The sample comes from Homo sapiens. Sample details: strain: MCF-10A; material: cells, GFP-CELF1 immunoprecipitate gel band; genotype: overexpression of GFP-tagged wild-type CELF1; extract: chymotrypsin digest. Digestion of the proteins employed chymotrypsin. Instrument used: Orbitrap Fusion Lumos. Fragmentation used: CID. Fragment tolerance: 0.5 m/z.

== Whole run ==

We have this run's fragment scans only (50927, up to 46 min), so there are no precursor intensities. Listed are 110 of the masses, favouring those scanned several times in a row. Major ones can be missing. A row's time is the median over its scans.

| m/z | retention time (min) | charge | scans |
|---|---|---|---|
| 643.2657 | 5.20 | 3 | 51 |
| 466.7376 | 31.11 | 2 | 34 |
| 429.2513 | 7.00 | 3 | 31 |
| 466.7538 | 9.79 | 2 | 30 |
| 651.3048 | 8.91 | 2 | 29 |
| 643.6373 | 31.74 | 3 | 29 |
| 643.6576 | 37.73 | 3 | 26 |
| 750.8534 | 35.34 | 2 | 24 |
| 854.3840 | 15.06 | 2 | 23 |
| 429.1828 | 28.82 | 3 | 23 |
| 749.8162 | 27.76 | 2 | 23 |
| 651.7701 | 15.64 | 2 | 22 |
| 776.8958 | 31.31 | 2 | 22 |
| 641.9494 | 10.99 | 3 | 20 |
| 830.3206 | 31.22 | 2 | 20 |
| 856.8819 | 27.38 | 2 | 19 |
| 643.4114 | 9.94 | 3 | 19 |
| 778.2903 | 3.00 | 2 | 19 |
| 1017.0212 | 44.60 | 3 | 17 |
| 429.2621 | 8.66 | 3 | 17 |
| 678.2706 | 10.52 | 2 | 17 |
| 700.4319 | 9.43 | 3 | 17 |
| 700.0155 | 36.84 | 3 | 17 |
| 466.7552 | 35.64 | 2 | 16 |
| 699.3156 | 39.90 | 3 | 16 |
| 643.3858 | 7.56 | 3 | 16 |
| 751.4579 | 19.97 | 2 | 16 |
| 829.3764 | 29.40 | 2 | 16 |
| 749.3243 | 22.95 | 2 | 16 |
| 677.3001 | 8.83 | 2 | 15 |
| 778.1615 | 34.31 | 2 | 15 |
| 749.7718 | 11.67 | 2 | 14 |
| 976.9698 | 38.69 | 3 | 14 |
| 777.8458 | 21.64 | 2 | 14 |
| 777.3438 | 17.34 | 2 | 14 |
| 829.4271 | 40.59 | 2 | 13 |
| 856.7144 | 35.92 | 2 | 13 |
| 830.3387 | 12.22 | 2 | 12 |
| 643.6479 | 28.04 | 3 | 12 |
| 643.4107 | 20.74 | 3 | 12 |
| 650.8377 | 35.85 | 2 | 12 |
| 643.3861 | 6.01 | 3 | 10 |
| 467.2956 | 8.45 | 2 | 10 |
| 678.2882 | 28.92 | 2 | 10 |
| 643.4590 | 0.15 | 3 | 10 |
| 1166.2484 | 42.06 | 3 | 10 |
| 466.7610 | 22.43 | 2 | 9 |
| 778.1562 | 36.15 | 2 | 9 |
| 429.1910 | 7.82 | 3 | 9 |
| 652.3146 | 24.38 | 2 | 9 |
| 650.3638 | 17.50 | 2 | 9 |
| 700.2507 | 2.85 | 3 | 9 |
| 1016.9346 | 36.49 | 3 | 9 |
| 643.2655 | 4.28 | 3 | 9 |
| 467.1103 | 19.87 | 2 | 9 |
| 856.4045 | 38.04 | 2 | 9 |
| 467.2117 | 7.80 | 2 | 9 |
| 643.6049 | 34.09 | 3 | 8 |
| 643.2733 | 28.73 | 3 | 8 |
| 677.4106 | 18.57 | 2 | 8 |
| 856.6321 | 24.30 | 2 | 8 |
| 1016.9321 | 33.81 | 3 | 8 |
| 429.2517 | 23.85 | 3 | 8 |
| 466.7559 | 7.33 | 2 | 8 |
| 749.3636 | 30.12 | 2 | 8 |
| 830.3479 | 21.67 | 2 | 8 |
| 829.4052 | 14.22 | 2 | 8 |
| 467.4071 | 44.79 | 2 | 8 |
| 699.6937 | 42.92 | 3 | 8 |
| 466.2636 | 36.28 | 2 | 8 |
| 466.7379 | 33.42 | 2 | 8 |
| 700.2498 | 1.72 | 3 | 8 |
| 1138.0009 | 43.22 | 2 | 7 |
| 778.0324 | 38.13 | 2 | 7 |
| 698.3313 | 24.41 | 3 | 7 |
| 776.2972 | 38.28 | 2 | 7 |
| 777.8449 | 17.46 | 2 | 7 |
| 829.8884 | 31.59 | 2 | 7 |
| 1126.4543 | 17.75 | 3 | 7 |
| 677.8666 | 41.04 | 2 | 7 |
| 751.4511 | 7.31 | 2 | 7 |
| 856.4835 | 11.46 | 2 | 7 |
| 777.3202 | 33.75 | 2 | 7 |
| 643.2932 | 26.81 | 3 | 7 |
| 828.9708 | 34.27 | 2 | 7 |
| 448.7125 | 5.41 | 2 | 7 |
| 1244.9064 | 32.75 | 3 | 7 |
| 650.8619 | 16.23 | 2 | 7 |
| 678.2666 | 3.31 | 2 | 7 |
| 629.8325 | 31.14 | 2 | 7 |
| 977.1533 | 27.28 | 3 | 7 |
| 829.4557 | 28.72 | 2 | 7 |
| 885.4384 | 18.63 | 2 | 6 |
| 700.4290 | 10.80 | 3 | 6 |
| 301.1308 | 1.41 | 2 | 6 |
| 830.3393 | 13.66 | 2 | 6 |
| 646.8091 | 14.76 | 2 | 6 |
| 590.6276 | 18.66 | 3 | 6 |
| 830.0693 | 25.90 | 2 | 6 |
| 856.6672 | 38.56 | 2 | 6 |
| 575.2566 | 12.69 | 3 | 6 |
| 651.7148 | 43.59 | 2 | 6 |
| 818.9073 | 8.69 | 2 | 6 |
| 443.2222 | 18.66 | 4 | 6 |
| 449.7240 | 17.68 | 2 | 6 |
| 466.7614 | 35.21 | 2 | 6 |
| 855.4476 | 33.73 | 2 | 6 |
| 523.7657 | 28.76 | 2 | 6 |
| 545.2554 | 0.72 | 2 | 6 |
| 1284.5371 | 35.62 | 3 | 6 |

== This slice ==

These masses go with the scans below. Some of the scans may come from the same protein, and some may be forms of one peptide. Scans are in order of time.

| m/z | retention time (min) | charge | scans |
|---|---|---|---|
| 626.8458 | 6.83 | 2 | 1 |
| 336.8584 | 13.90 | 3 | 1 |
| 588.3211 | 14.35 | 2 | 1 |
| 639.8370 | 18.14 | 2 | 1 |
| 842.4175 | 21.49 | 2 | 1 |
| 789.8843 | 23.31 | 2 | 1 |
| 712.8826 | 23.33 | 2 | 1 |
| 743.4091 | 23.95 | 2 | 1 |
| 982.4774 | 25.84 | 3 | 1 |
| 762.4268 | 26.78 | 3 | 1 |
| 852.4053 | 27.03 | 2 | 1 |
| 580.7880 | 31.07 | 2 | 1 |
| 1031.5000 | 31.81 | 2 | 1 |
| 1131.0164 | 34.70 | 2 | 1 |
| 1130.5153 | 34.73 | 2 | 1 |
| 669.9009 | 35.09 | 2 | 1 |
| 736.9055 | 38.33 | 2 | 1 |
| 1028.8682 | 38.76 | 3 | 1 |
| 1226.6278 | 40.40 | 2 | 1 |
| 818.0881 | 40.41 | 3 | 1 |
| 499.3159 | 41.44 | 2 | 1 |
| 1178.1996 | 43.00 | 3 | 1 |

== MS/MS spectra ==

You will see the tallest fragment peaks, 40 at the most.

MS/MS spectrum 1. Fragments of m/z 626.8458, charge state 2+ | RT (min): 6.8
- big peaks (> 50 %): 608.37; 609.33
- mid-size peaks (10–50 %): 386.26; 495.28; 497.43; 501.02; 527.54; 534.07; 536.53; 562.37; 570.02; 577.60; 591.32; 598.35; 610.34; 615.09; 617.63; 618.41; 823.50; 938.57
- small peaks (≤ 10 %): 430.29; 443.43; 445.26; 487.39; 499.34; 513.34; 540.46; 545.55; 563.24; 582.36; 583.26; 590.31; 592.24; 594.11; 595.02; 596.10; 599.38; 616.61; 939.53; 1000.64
Best hit: VSKDGKSKGIAY, probability 0.99
Protein: Nucleolin (NCL, P19338)
Peak identities:
m/z 823.50: y8
m/z 938.57: y9
m/z 534.07: y10^2+
m/z 577.60: y11^2+
m/z 430.29: b4
m/z 487.39: b5
m/z 1000.64: b10
m/z 501.02: b10^2+
m/z 536.53: b11^2+
m/z 598.35: b6-NH3
m/z 617.63: parent-H2O^2+
m/z 939.53: y9 iso1

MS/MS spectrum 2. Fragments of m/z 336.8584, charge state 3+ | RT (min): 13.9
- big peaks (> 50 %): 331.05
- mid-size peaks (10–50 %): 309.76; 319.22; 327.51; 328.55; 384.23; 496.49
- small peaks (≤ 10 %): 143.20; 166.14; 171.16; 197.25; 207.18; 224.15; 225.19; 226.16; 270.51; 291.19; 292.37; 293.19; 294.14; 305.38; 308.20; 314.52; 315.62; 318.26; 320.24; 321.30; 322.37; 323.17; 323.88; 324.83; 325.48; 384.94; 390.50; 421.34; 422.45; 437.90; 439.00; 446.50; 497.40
Best hit: unidentified

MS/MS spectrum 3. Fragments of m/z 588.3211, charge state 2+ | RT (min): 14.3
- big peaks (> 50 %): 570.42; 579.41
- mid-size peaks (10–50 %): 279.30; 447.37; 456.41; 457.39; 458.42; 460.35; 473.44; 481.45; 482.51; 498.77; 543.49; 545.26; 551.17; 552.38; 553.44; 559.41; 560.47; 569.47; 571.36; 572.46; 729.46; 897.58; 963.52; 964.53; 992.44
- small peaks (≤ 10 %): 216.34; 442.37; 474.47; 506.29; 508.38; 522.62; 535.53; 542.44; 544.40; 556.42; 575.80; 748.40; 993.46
Best hit: no peptide assigned

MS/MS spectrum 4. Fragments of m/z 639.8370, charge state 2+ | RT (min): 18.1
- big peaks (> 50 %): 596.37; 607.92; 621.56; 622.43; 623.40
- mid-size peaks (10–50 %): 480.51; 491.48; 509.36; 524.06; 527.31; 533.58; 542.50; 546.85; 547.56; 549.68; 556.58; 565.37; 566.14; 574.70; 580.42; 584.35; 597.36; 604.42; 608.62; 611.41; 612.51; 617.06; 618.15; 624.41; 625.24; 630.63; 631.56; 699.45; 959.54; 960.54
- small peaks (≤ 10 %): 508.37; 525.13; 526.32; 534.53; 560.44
Best hit: RKALDDM(ox)ISTL, probability 0.99
Protein: T-complex protein 1 subunit gamma (CCT3, P49368)
Peak identities:
m/z 580.42: y5
m/z 584.35: b5
m/z 699.45: b6
m/z 959.54: b8
m/z 630.63: parent-H2O^2+
m/z 960.54: b8 iso1

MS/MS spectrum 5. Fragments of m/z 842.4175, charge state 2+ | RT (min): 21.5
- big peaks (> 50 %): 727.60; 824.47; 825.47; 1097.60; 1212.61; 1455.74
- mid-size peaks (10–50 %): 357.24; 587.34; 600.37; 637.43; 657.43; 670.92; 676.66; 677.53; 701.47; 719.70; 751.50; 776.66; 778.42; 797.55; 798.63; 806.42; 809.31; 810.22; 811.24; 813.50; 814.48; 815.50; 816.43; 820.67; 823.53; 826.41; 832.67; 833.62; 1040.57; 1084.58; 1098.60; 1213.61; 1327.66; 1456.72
Best hit: VMIQDGPQNTGADKPL, probability 0.99
Protein: Far upstream element-binding protein 1 (FUBP1, Q96AE4)
Peak identities:
m/z 357.24: y3
m/z 600.37: y6
m/z 701.47: y7
m/z 815.50: y8
m/z 1040.57: y10
m/z 1097.60: y11
m/z 1212.61: y12
m/z 670.92: y13^2+
m/z 727.60: y14^2+
m/z 587.34: b5
m/z 1084.58: b10
m/z 1327.66: b13
m/z 1455.74: b14
m/z 797.55: y8-H2O
m/z 833.62: parent-H2O^2+
m/z 1098.60: y11 iso1
m/z 1213.61: y12 iso1
m/z 1456.72: b14 iso1

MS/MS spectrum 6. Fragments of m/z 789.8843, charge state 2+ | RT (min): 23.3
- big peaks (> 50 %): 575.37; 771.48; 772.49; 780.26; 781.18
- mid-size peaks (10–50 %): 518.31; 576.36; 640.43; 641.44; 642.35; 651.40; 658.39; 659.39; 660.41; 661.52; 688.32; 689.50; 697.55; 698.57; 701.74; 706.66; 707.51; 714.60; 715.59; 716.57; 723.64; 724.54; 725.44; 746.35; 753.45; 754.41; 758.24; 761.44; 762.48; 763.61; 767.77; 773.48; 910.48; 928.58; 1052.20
Best hit: no confident match

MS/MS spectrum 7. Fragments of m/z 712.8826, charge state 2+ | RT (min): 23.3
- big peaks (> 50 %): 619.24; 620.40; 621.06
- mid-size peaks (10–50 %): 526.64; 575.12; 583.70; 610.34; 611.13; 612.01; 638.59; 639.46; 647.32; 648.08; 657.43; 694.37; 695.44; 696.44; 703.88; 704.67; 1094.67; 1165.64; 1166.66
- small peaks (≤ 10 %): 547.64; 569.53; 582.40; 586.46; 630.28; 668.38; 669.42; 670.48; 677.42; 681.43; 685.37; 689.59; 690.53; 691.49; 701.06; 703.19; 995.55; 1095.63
Best hit: ANPGNSQVARVAAGL, probability 0.99
Protein: Importin subunit beta-1 (KPNB1, Q14974)
Peak identities:
m/z 586.46: y6
m/z 657.43: y7
m/z 620.40: y13^2+
m/z 677.42: y14^2+
m/z 669.42: b7
m/z 995.55: b10
m/z 1094.67: b11
m/z 1165.64: b12
m/z 583.70: b12^2+
m/z 619.24: b13^2+
m/z 647.32: b14^2+
m/z 569.53: y6-NH3
m/z 668.38: y14-H2O^2+
m/z 703.88: parent-H2O^2+
m/z 1095.63: b11 iso1
m/z 1166.66: b12 iso1

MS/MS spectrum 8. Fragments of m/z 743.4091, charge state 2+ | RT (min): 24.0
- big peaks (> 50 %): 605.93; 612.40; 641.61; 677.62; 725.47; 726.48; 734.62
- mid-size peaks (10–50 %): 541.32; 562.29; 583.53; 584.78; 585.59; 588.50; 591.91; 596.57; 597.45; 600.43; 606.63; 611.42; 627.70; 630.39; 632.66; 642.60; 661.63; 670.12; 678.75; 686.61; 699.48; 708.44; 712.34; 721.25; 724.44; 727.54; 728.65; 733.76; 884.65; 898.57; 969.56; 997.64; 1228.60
Best hit: GVRGTEGKIQAIAW, probability 0.50
Protein: CTP synthase 1 (CTPS1, P17812), if the peptide is right
Peak identities:
m/z 588.50: y5
m/z 600.43: b6
m/z 898.57: b9
m/z 605.93: b12^2+
m/z 641.61: b13^2+
m/z 997.64: y9-H2O
m/z 734.62: parent-H2O^2+

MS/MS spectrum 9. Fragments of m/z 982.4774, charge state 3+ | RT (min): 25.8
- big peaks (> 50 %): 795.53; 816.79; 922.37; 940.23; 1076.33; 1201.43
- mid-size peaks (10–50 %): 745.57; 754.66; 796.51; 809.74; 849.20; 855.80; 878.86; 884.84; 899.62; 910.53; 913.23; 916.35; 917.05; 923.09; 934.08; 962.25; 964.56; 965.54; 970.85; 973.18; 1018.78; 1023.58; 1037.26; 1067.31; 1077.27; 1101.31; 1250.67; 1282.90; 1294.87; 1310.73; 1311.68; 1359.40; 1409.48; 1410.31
Best hit: KTEADAEKTFEEKQGTEIDGRSISLY, probability 0.90
Protein: Nucleolin (NCL, P19338)
Peak identities:
m/z 795.53: y7
m/z 910.53: y8
m/z 1023.58: y9
m/z 1310.73: y12
m/z 913.23: y16^2+
m/z 1037.26: y18^2+
m/z 1101.31: y19^2+
m/z 1201.43: y21^2+
m/z 1409.48: y25^2+
m/z 940.23: y25^3+
m/z 1250.67: b11
m/z 754.66: b13^2+
m/z 962.25: b17^2+
m/z 1018.78: b18^2+
m/z 1076.33: b19^2+
m/z 1282.90: b23^2+
m/z 855.80: b23^3+
m/z 884.84: b24^3+
m/z 922.37: b25^3+
m/z 1067.31: b19-H2O^2+
m/z 745.57: b7 or b13-H2O^2+
m/z 796.51: y7 iso1
m/z 1311.68: y12 iso1

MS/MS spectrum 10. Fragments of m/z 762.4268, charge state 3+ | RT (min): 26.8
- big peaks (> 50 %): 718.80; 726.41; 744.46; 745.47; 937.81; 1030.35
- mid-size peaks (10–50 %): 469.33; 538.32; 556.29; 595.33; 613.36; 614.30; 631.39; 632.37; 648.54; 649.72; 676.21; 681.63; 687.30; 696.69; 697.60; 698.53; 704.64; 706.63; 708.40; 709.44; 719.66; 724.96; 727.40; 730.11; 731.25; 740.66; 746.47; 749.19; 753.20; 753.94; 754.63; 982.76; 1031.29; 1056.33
Best hit: IIGKGGETIKSISQQSGARIEL, probability 0.90
Protein: Far upstream element-binding protein 1 (FUBP1, Q96AE4)
Peak identities:
m/z 937.81: y18^2+
m/z 1030.35: y20^2+
m/z 687.30: y20^3+
m/z 724.96: y21^3+
m/z 469.33: b5

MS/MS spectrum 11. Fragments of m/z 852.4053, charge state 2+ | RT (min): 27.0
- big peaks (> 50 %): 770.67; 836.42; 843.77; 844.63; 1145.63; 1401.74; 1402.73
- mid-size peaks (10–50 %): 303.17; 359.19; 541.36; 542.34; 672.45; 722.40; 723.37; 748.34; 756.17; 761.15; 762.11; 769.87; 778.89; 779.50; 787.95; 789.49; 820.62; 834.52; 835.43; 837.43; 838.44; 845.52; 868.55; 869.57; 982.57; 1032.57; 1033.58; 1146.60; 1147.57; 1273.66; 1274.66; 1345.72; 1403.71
Best hit: RSDSFENPVLQQHF, probability 0.99
Protein: X-ray repair cross-complementing protein 6 (XRCC6, P12956)
Peak identities:
m/z 303.17: y2
m/z 672.45: y5
m/z 868.55: y7
m/z 982.57: y8
m/z 1345.72: y11
m/z 359.19: b3
m/z 722.40: b6
m/z 836.42: b7
m/z 1032.57: b9
m/z 1145.63: b10
m/z 1273.66: b11
m/z 1401.74: b12
m/z 541.36: y4-H2O
m/z 542.34: y4-NH3
m/z 843.77: parent-H2O^2+
m/z 837.43: b7 iso1
m/z 869.57: y7 iso1
m/z 1146.60: b10 iso1
m/z 1274.66: b11 iso1

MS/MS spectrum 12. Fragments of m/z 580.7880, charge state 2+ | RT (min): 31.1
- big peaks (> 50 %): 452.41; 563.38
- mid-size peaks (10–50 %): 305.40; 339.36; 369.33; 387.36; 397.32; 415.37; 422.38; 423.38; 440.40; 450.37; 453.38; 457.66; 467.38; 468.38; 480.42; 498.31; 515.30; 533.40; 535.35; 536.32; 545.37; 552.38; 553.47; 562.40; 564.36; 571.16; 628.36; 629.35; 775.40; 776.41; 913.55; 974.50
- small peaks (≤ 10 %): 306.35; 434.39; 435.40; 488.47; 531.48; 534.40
Best hit: VSAQFPIDHF, probability 0.99
Protein: Helicase MOV-10 (MOV10, Q9HCE1)
Peak identities:
m/z 628.36: y5
m/z 775.40: y6
m/z 452.41: y7^2+
m/z 974.50: y8
m/z 533.40: b5
m/z 369.33: b4-NH3
m/z 515.30: b5-H2O
m/z 531.48: y4 or y9^2+
m/z 629.35: y5 iso1
m/z 776.41: y6 iso1

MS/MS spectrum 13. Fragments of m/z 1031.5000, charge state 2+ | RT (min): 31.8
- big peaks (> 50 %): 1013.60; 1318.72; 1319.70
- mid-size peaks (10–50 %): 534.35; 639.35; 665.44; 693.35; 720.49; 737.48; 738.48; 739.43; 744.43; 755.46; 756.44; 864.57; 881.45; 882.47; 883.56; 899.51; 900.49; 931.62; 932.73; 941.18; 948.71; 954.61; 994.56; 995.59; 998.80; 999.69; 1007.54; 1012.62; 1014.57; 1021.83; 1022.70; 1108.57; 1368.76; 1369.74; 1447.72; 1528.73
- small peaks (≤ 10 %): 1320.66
Best hit: IDSADLEPITSQEEPVRY, probability 0.90
Protein: CTP synthase 1 (CTPS1, P17812)
Peak identities:
m/z 534.35: y4
m/z 1007.54: y8
m/z 1108.57: y9
m/z 1318.72: y11
m/z 1447.72: y12
m/z 744.43: b7
m/z 954.61: b9
m/z 1528.73: b14
m/z 941.18: b17^2+
m/z 1022.70: parent-H2O^2+
m/z 1319.70: y11 iso1

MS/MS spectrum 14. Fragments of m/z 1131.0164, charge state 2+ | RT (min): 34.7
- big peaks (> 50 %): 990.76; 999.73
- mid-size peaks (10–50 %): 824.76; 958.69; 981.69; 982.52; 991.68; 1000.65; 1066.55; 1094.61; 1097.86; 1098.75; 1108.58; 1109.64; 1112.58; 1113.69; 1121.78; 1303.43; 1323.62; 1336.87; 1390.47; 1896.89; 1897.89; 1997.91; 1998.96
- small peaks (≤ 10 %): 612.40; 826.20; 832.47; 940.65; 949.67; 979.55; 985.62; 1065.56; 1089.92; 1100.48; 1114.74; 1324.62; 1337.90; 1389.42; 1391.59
Best hit: LVDASKAM(ox)FESQSEDELTPF at M+1, probability 0.90
Protein: X-ray repair cross-complementing protein 6 (XRCC6, P12956)
Peak identities:
m/z 1065.56: y9
m/z 832.47: b8
m/z 979.55: b9
m/z 1108.58: b10
m/z 1323.62: b12
m/z 1896.89: b17
m/z 1997.91: b18
m/z 999.73: b18^2+
m/z 1121.78: parent-H2O^2+
m/z 1109.64: b10 iso1
m/z 1324.62: b12 iso1
m/z 1897.89: b17 iso1
m/z 1998.96: b18 iso1

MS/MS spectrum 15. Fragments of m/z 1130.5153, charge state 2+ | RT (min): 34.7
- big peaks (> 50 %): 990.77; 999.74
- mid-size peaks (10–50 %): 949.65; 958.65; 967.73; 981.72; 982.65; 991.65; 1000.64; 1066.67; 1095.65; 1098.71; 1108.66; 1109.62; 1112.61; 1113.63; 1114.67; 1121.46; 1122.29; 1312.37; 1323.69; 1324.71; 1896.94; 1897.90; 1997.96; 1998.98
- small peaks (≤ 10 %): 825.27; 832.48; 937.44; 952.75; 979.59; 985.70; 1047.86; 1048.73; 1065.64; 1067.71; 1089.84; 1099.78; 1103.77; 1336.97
Best hit: LVDASKAM(ox)FESQSEDELTPF, probability 0.90
Protein: X-ray repair cross-complementing protein 6 (XRCC6, P12956)
Peak identities:
m/z 937.44: y8
m/z 1065.64: y9
m/z 832.48: b8
m/z 979.59: b9
m/z 1108.66: b10
m/z 1323.69: b12
m/z 1896.94: b17
m/z 1997.96: b18
m/z 999.74: b18^2+
m/z 1121.46: parent-H2O^2+
m/z 1109.62: b10 iso1
m/z 1324.71: b12 iso1
m/z 1897.90: b17 iso1
m/z 1998.98: b18 iso1

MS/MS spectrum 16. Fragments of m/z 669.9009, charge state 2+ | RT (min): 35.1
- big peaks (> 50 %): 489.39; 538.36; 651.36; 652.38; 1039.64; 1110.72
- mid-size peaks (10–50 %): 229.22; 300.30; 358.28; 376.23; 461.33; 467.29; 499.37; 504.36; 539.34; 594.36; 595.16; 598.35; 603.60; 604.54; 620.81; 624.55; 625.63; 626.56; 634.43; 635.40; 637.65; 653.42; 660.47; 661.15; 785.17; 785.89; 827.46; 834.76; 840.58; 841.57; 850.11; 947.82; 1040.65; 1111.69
Best hit: ATIVKDLVAQAPL, probability 0.99
Protein: Metastasis-associated protein MTA2 (MTA2, O94776)
Peak identities:
m/z 229.22: y2
m/z 300.30: y3
m/z 499.37: y5
m/z 598.35: y6
m/z 634.43: y12^2+
m/z 840.58: b8
m/z 1039.64: b10
m/z 1110.72: b11
m/z 661.15: parent-H2O^2+
m/z 841.57: b8 iso1
m/z 1040.65: b10 iso1
m/z 1111.69: b11 iso1

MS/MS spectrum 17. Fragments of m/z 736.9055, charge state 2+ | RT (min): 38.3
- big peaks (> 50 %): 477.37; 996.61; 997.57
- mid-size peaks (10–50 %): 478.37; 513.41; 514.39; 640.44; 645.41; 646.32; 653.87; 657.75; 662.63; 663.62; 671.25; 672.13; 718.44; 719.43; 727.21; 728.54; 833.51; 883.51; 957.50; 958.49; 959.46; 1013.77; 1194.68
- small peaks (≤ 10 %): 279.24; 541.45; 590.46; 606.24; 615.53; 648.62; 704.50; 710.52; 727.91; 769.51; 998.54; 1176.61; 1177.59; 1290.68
Best hit: LERAAVENLPTFL, probability 0.99
Protein: Importin subunit beta-1 (KPNB1, Q14974)
Peak identities:
m/z 279.24: y2
m/z 477.37: y4
m/z 590.46: y5
m/z 704.50: y6
m/z 833.51: y7
m/z 541.45: b5
m/z 640.44: b6
m/z 769.51: b7
m/z 883.51: b8
m/z 996.61: b9
m/z 1194.68: b11
m/z 1176.61: b11-H2O
m/z 1177.59: b11-NH3
m/z 662.63: b12-H2O^2+
m/z 513.41: a5
m/z 671.25: b12^2+ or y12-H2O^2+
m/z 727.91: parent-H2O^2+
m/z 478.37: y4 iso1
m/z 997.57: b9 iso1

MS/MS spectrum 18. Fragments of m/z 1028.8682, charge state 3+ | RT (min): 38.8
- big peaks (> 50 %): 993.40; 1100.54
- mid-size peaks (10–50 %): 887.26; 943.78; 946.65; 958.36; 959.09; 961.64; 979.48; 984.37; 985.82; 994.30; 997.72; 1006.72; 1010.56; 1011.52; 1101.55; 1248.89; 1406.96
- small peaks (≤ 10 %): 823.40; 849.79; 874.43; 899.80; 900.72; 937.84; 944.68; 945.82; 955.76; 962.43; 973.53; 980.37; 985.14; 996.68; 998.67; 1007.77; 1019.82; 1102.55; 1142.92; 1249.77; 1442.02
Best hit: VLPM(ox)LTIKEDKGTGVVTSVPSDSPDDIAAL, probability 0.60
Protein: Leucine--tRNA ligase, cytoplasmic (LARS1, Q9P2J5), if the peptide is right
Peak identities:
m/z 1100.54: y11
m/z 958.36: y28^3+
m/z 849.79: b16^2+
m/z 943.78: b18^2+
m/z 993.40: b19^2+
m/z 1142.92: b22^2+
m/z 1442.02: b28^2+
m/z 961.64: b28^3+
m/z 1101.55: y11 iso1

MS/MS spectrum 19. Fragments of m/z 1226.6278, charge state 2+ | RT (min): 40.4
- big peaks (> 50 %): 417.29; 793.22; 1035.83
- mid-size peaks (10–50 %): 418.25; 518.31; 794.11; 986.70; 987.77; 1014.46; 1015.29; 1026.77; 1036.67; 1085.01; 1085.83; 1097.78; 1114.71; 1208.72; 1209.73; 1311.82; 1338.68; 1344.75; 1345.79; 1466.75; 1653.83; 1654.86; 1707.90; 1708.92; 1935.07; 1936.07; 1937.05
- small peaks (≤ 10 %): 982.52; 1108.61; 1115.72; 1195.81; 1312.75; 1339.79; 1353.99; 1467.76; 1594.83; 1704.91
Best hit: VALVPQEEELDDQKIQVTPPGF, probability 0.99
Protein: X-ray repair cross-complementing protein 6 (XRCC6, P12956)
Peak identities:
m/z 417.29: y4
m/z 518.31: y5
m/z 986.70: y9
m/z 1114.71: y10
m/z 1344.75: y12
m/z 1035.83: y18^2+
m/z 1085.01: y19^2+
m/z 1108.61: b10
m/z 1338.68: b12
m/z 1466.75: b13
m/z 1594.83: b14
m/z 1707.90: b15
m/z 1935.07: b17
m/z 1026.77: y18-H2O^2+
m/z 418.25: y4 iso1
m/z 987.77: y9 iso1
m/z 1115.72: y10 iso1
m/z 1339.79: b12 iso1
m/z 1345.79: y12 iso1
m/z 1467.76: b13 iso1
m/z 1708.92: b15 iso1
m/z 1936.07: b17 iso1

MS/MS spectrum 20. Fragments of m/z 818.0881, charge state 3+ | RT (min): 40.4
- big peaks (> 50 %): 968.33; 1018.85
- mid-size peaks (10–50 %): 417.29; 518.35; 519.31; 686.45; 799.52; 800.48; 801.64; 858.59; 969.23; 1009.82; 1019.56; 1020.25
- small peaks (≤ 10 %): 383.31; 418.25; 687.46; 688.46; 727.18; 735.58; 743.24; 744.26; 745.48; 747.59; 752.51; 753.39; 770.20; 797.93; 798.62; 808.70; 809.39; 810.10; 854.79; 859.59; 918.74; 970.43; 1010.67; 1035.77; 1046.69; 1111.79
Same neutral mass as scan 19, at another charge and at about the same time. Recurring here: that scan's y4, y5 and y18^2+.
Best hit: VALVPQEEELDDQKIQVTPPGF, probability 0.90
Protein: X-ray repair cross-complementing protein 6 (XRCC6, P12956)
Peak identities:
m/z 417.29: y4
m/z 518.35: y5
m/z 745.48: y7
m/z 858.59: y8
m/z 1035.77: y18^2+
m/z 383.31: b4
m/z 797.93: b14^2+
m/z 854.79: b15^2+
m/z 918.74: b16^2+
m/z 968.33: b17^2+
m/z 1018.85: b18^2+
m/z 1009.82: b18-H2O^2+
m/z 418.25: y4 iso1
m/z 519.31: y5 iso1
m/z 859.59: y8 iso1

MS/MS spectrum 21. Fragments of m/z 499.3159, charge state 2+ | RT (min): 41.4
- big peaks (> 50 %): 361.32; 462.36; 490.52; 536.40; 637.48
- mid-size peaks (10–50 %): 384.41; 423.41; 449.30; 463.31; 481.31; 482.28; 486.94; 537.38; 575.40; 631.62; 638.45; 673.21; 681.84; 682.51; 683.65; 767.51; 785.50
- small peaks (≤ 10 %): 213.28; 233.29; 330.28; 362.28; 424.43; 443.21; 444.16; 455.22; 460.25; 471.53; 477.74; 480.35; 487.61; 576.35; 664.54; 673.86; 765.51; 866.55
Best hit: LVPILTQTL, probability 0.99
Protein: Importin subunit beta-1 (KPNB1, Q14974)
Peak identities:
m/z 233.29: y2
m/z 361.32: y3
m/z 462.36: y4
m/z 575.40: y5
m/z 785.50: y7
m/z 213.28: b2
m/z 423.41: b4
m/z 536.40: b5
m/z 637.48: b6
m/z 765.51: b7
m/z 767.51: y7-H2O
m/z 490.52: parent-H2O^2+
m/z 362.28: y3 iso1
m/z 424.43: b4 iso1
m/z 463.31: y4 iso1
m/z 537.38: b5 iso1
m/z 576.35: y5 iso1
m/z 638.45: b6 iso1

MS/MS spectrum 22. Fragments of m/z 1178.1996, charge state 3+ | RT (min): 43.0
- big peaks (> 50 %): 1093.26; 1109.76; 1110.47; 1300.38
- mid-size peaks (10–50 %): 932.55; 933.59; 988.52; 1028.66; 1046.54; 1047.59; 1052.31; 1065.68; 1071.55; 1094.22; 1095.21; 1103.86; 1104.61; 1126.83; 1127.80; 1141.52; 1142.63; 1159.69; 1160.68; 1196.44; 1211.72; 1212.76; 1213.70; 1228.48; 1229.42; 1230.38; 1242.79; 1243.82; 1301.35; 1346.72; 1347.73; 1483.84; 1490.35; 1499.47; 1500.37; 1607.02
Best hit: GFVDFNSEEDAKAAKEAMEDGEIDGNKVTLDW at M+2, probability 0.55
Protein: Nucleolin (NCL, P19338), if the peptide is right
Peak identities:
m/z 932.55: y8
m/z 1047.59: y9
m/z 1160.68: y10
m/z 1346.72: y12
m/z 1196.44: y22^2+
m/z 1093.26: b20^2+
m/z 1242.79: b23^2+
m/z 1300.38: b24^2+
m/z 1499.47: b28^2+
m/z 1490.35: b28-H2O^2+
m/z 1109.76: y30^3+ or b31^3+
m/z 933.59: y8 iso1
m/z 1347.73: y12 iso1

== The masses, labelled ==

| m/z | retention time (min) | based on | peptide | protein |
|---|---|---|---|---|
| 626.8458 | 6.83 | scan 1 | VSKDGKSKGIAY | NCL |
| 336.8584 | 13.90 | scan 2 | unknown | - |
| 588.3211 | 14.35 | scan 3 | unknown | - |
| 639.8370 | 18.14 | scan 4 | RKALDDM(ox)ISTL | CCT3 |
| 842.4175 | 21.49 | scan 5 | VMIQDGPQNTGADKPL | FUBP1 |
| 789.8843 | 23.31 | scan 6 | unknown | - |
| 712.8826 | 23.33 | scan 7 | ANPGNSQVARVAAGL | KPNB1 |
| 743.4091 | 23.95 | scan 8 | GVRGTEGKIQAIAW (uncertain) | CTPS1, if the peptide is right |
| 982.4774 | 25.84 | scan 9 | KTEADAEKTFEEKQGTEIDGRSISLY | NCL |
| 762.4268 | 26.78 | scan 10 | IIGKGGETIKSISQQSGARIEL | FUBP1 |
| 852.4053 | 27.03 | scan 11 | RSDSFENPVLQQHF | XRCC6 |
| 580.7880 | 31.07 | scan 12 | VSAQFPIDHF | MOV10 |
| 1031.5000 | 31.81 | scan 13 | IDSADLEPITSQEEPVRY | CTPS1 |
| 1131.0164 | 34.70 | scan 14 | LVDASKAM(ox)FESQSEDELTPF at M+1 | XRCC6 |
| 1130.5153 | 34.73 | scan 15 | LVDASKAM(ox)FESQSEDELTPF | XRCC6 |
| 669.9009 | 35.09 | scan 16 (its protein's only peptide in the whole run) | ATIVKDLVAQAPL | MTA2 (rests on one peptide) |
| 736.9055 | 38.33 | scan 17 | LERAAVENLPTFL | KPNB1 |
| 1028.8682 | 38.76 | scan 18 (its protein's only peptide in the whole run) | VLPM(ox)LTIKEDKGTGVVTSVPSDSPDDIAAL (uncertain) | LARS1, if the peptide is right (rests on one peptide) |
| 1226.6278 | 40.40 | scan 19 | VALVPQEEELDDQKIQVTPPGF | XRCC6 |
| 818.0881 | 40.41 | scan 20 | VALVPQEEELDDQKIQVTPPGF | XRCC6 |
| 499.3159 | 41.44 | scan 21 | LVPILTQTL | KPNB1 |
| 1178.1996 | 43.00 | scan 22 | GFVDFNSEEDAKAAKEAMEDGEIDGNKVTLDW at M+2 (uncertain) | NCL, if the peptide is right |

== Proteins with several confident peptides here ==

- Scans 1 and 9: 2 peptides of Nucleolin (NCL, P19338). These scans cover residues 422-433 and 437-462 of its 710 residues. Scan 22 may belong here too.
- Scans 5 and 10: 2 peptides of Far upstream element-binding protein 1 (FUBP1, Q96AE4). These scans cover residues 220-235 and 391-412 of its 644 residues.
- Scans 7, 17 and 21: 3 peptides of Importin subunit beta-1 (KPNB1, Q14974). These scans cover residues 25-37, 45-59 and 322-330 of its 876 residues.
- Scans 11, 14, 15, 19 and 20: 3 peptides of X-ray repair cross-complementing protein 6 (XRCC6, P12956). These scans cover residues 41-60, 411-432 and 474-487 of its 609 residues.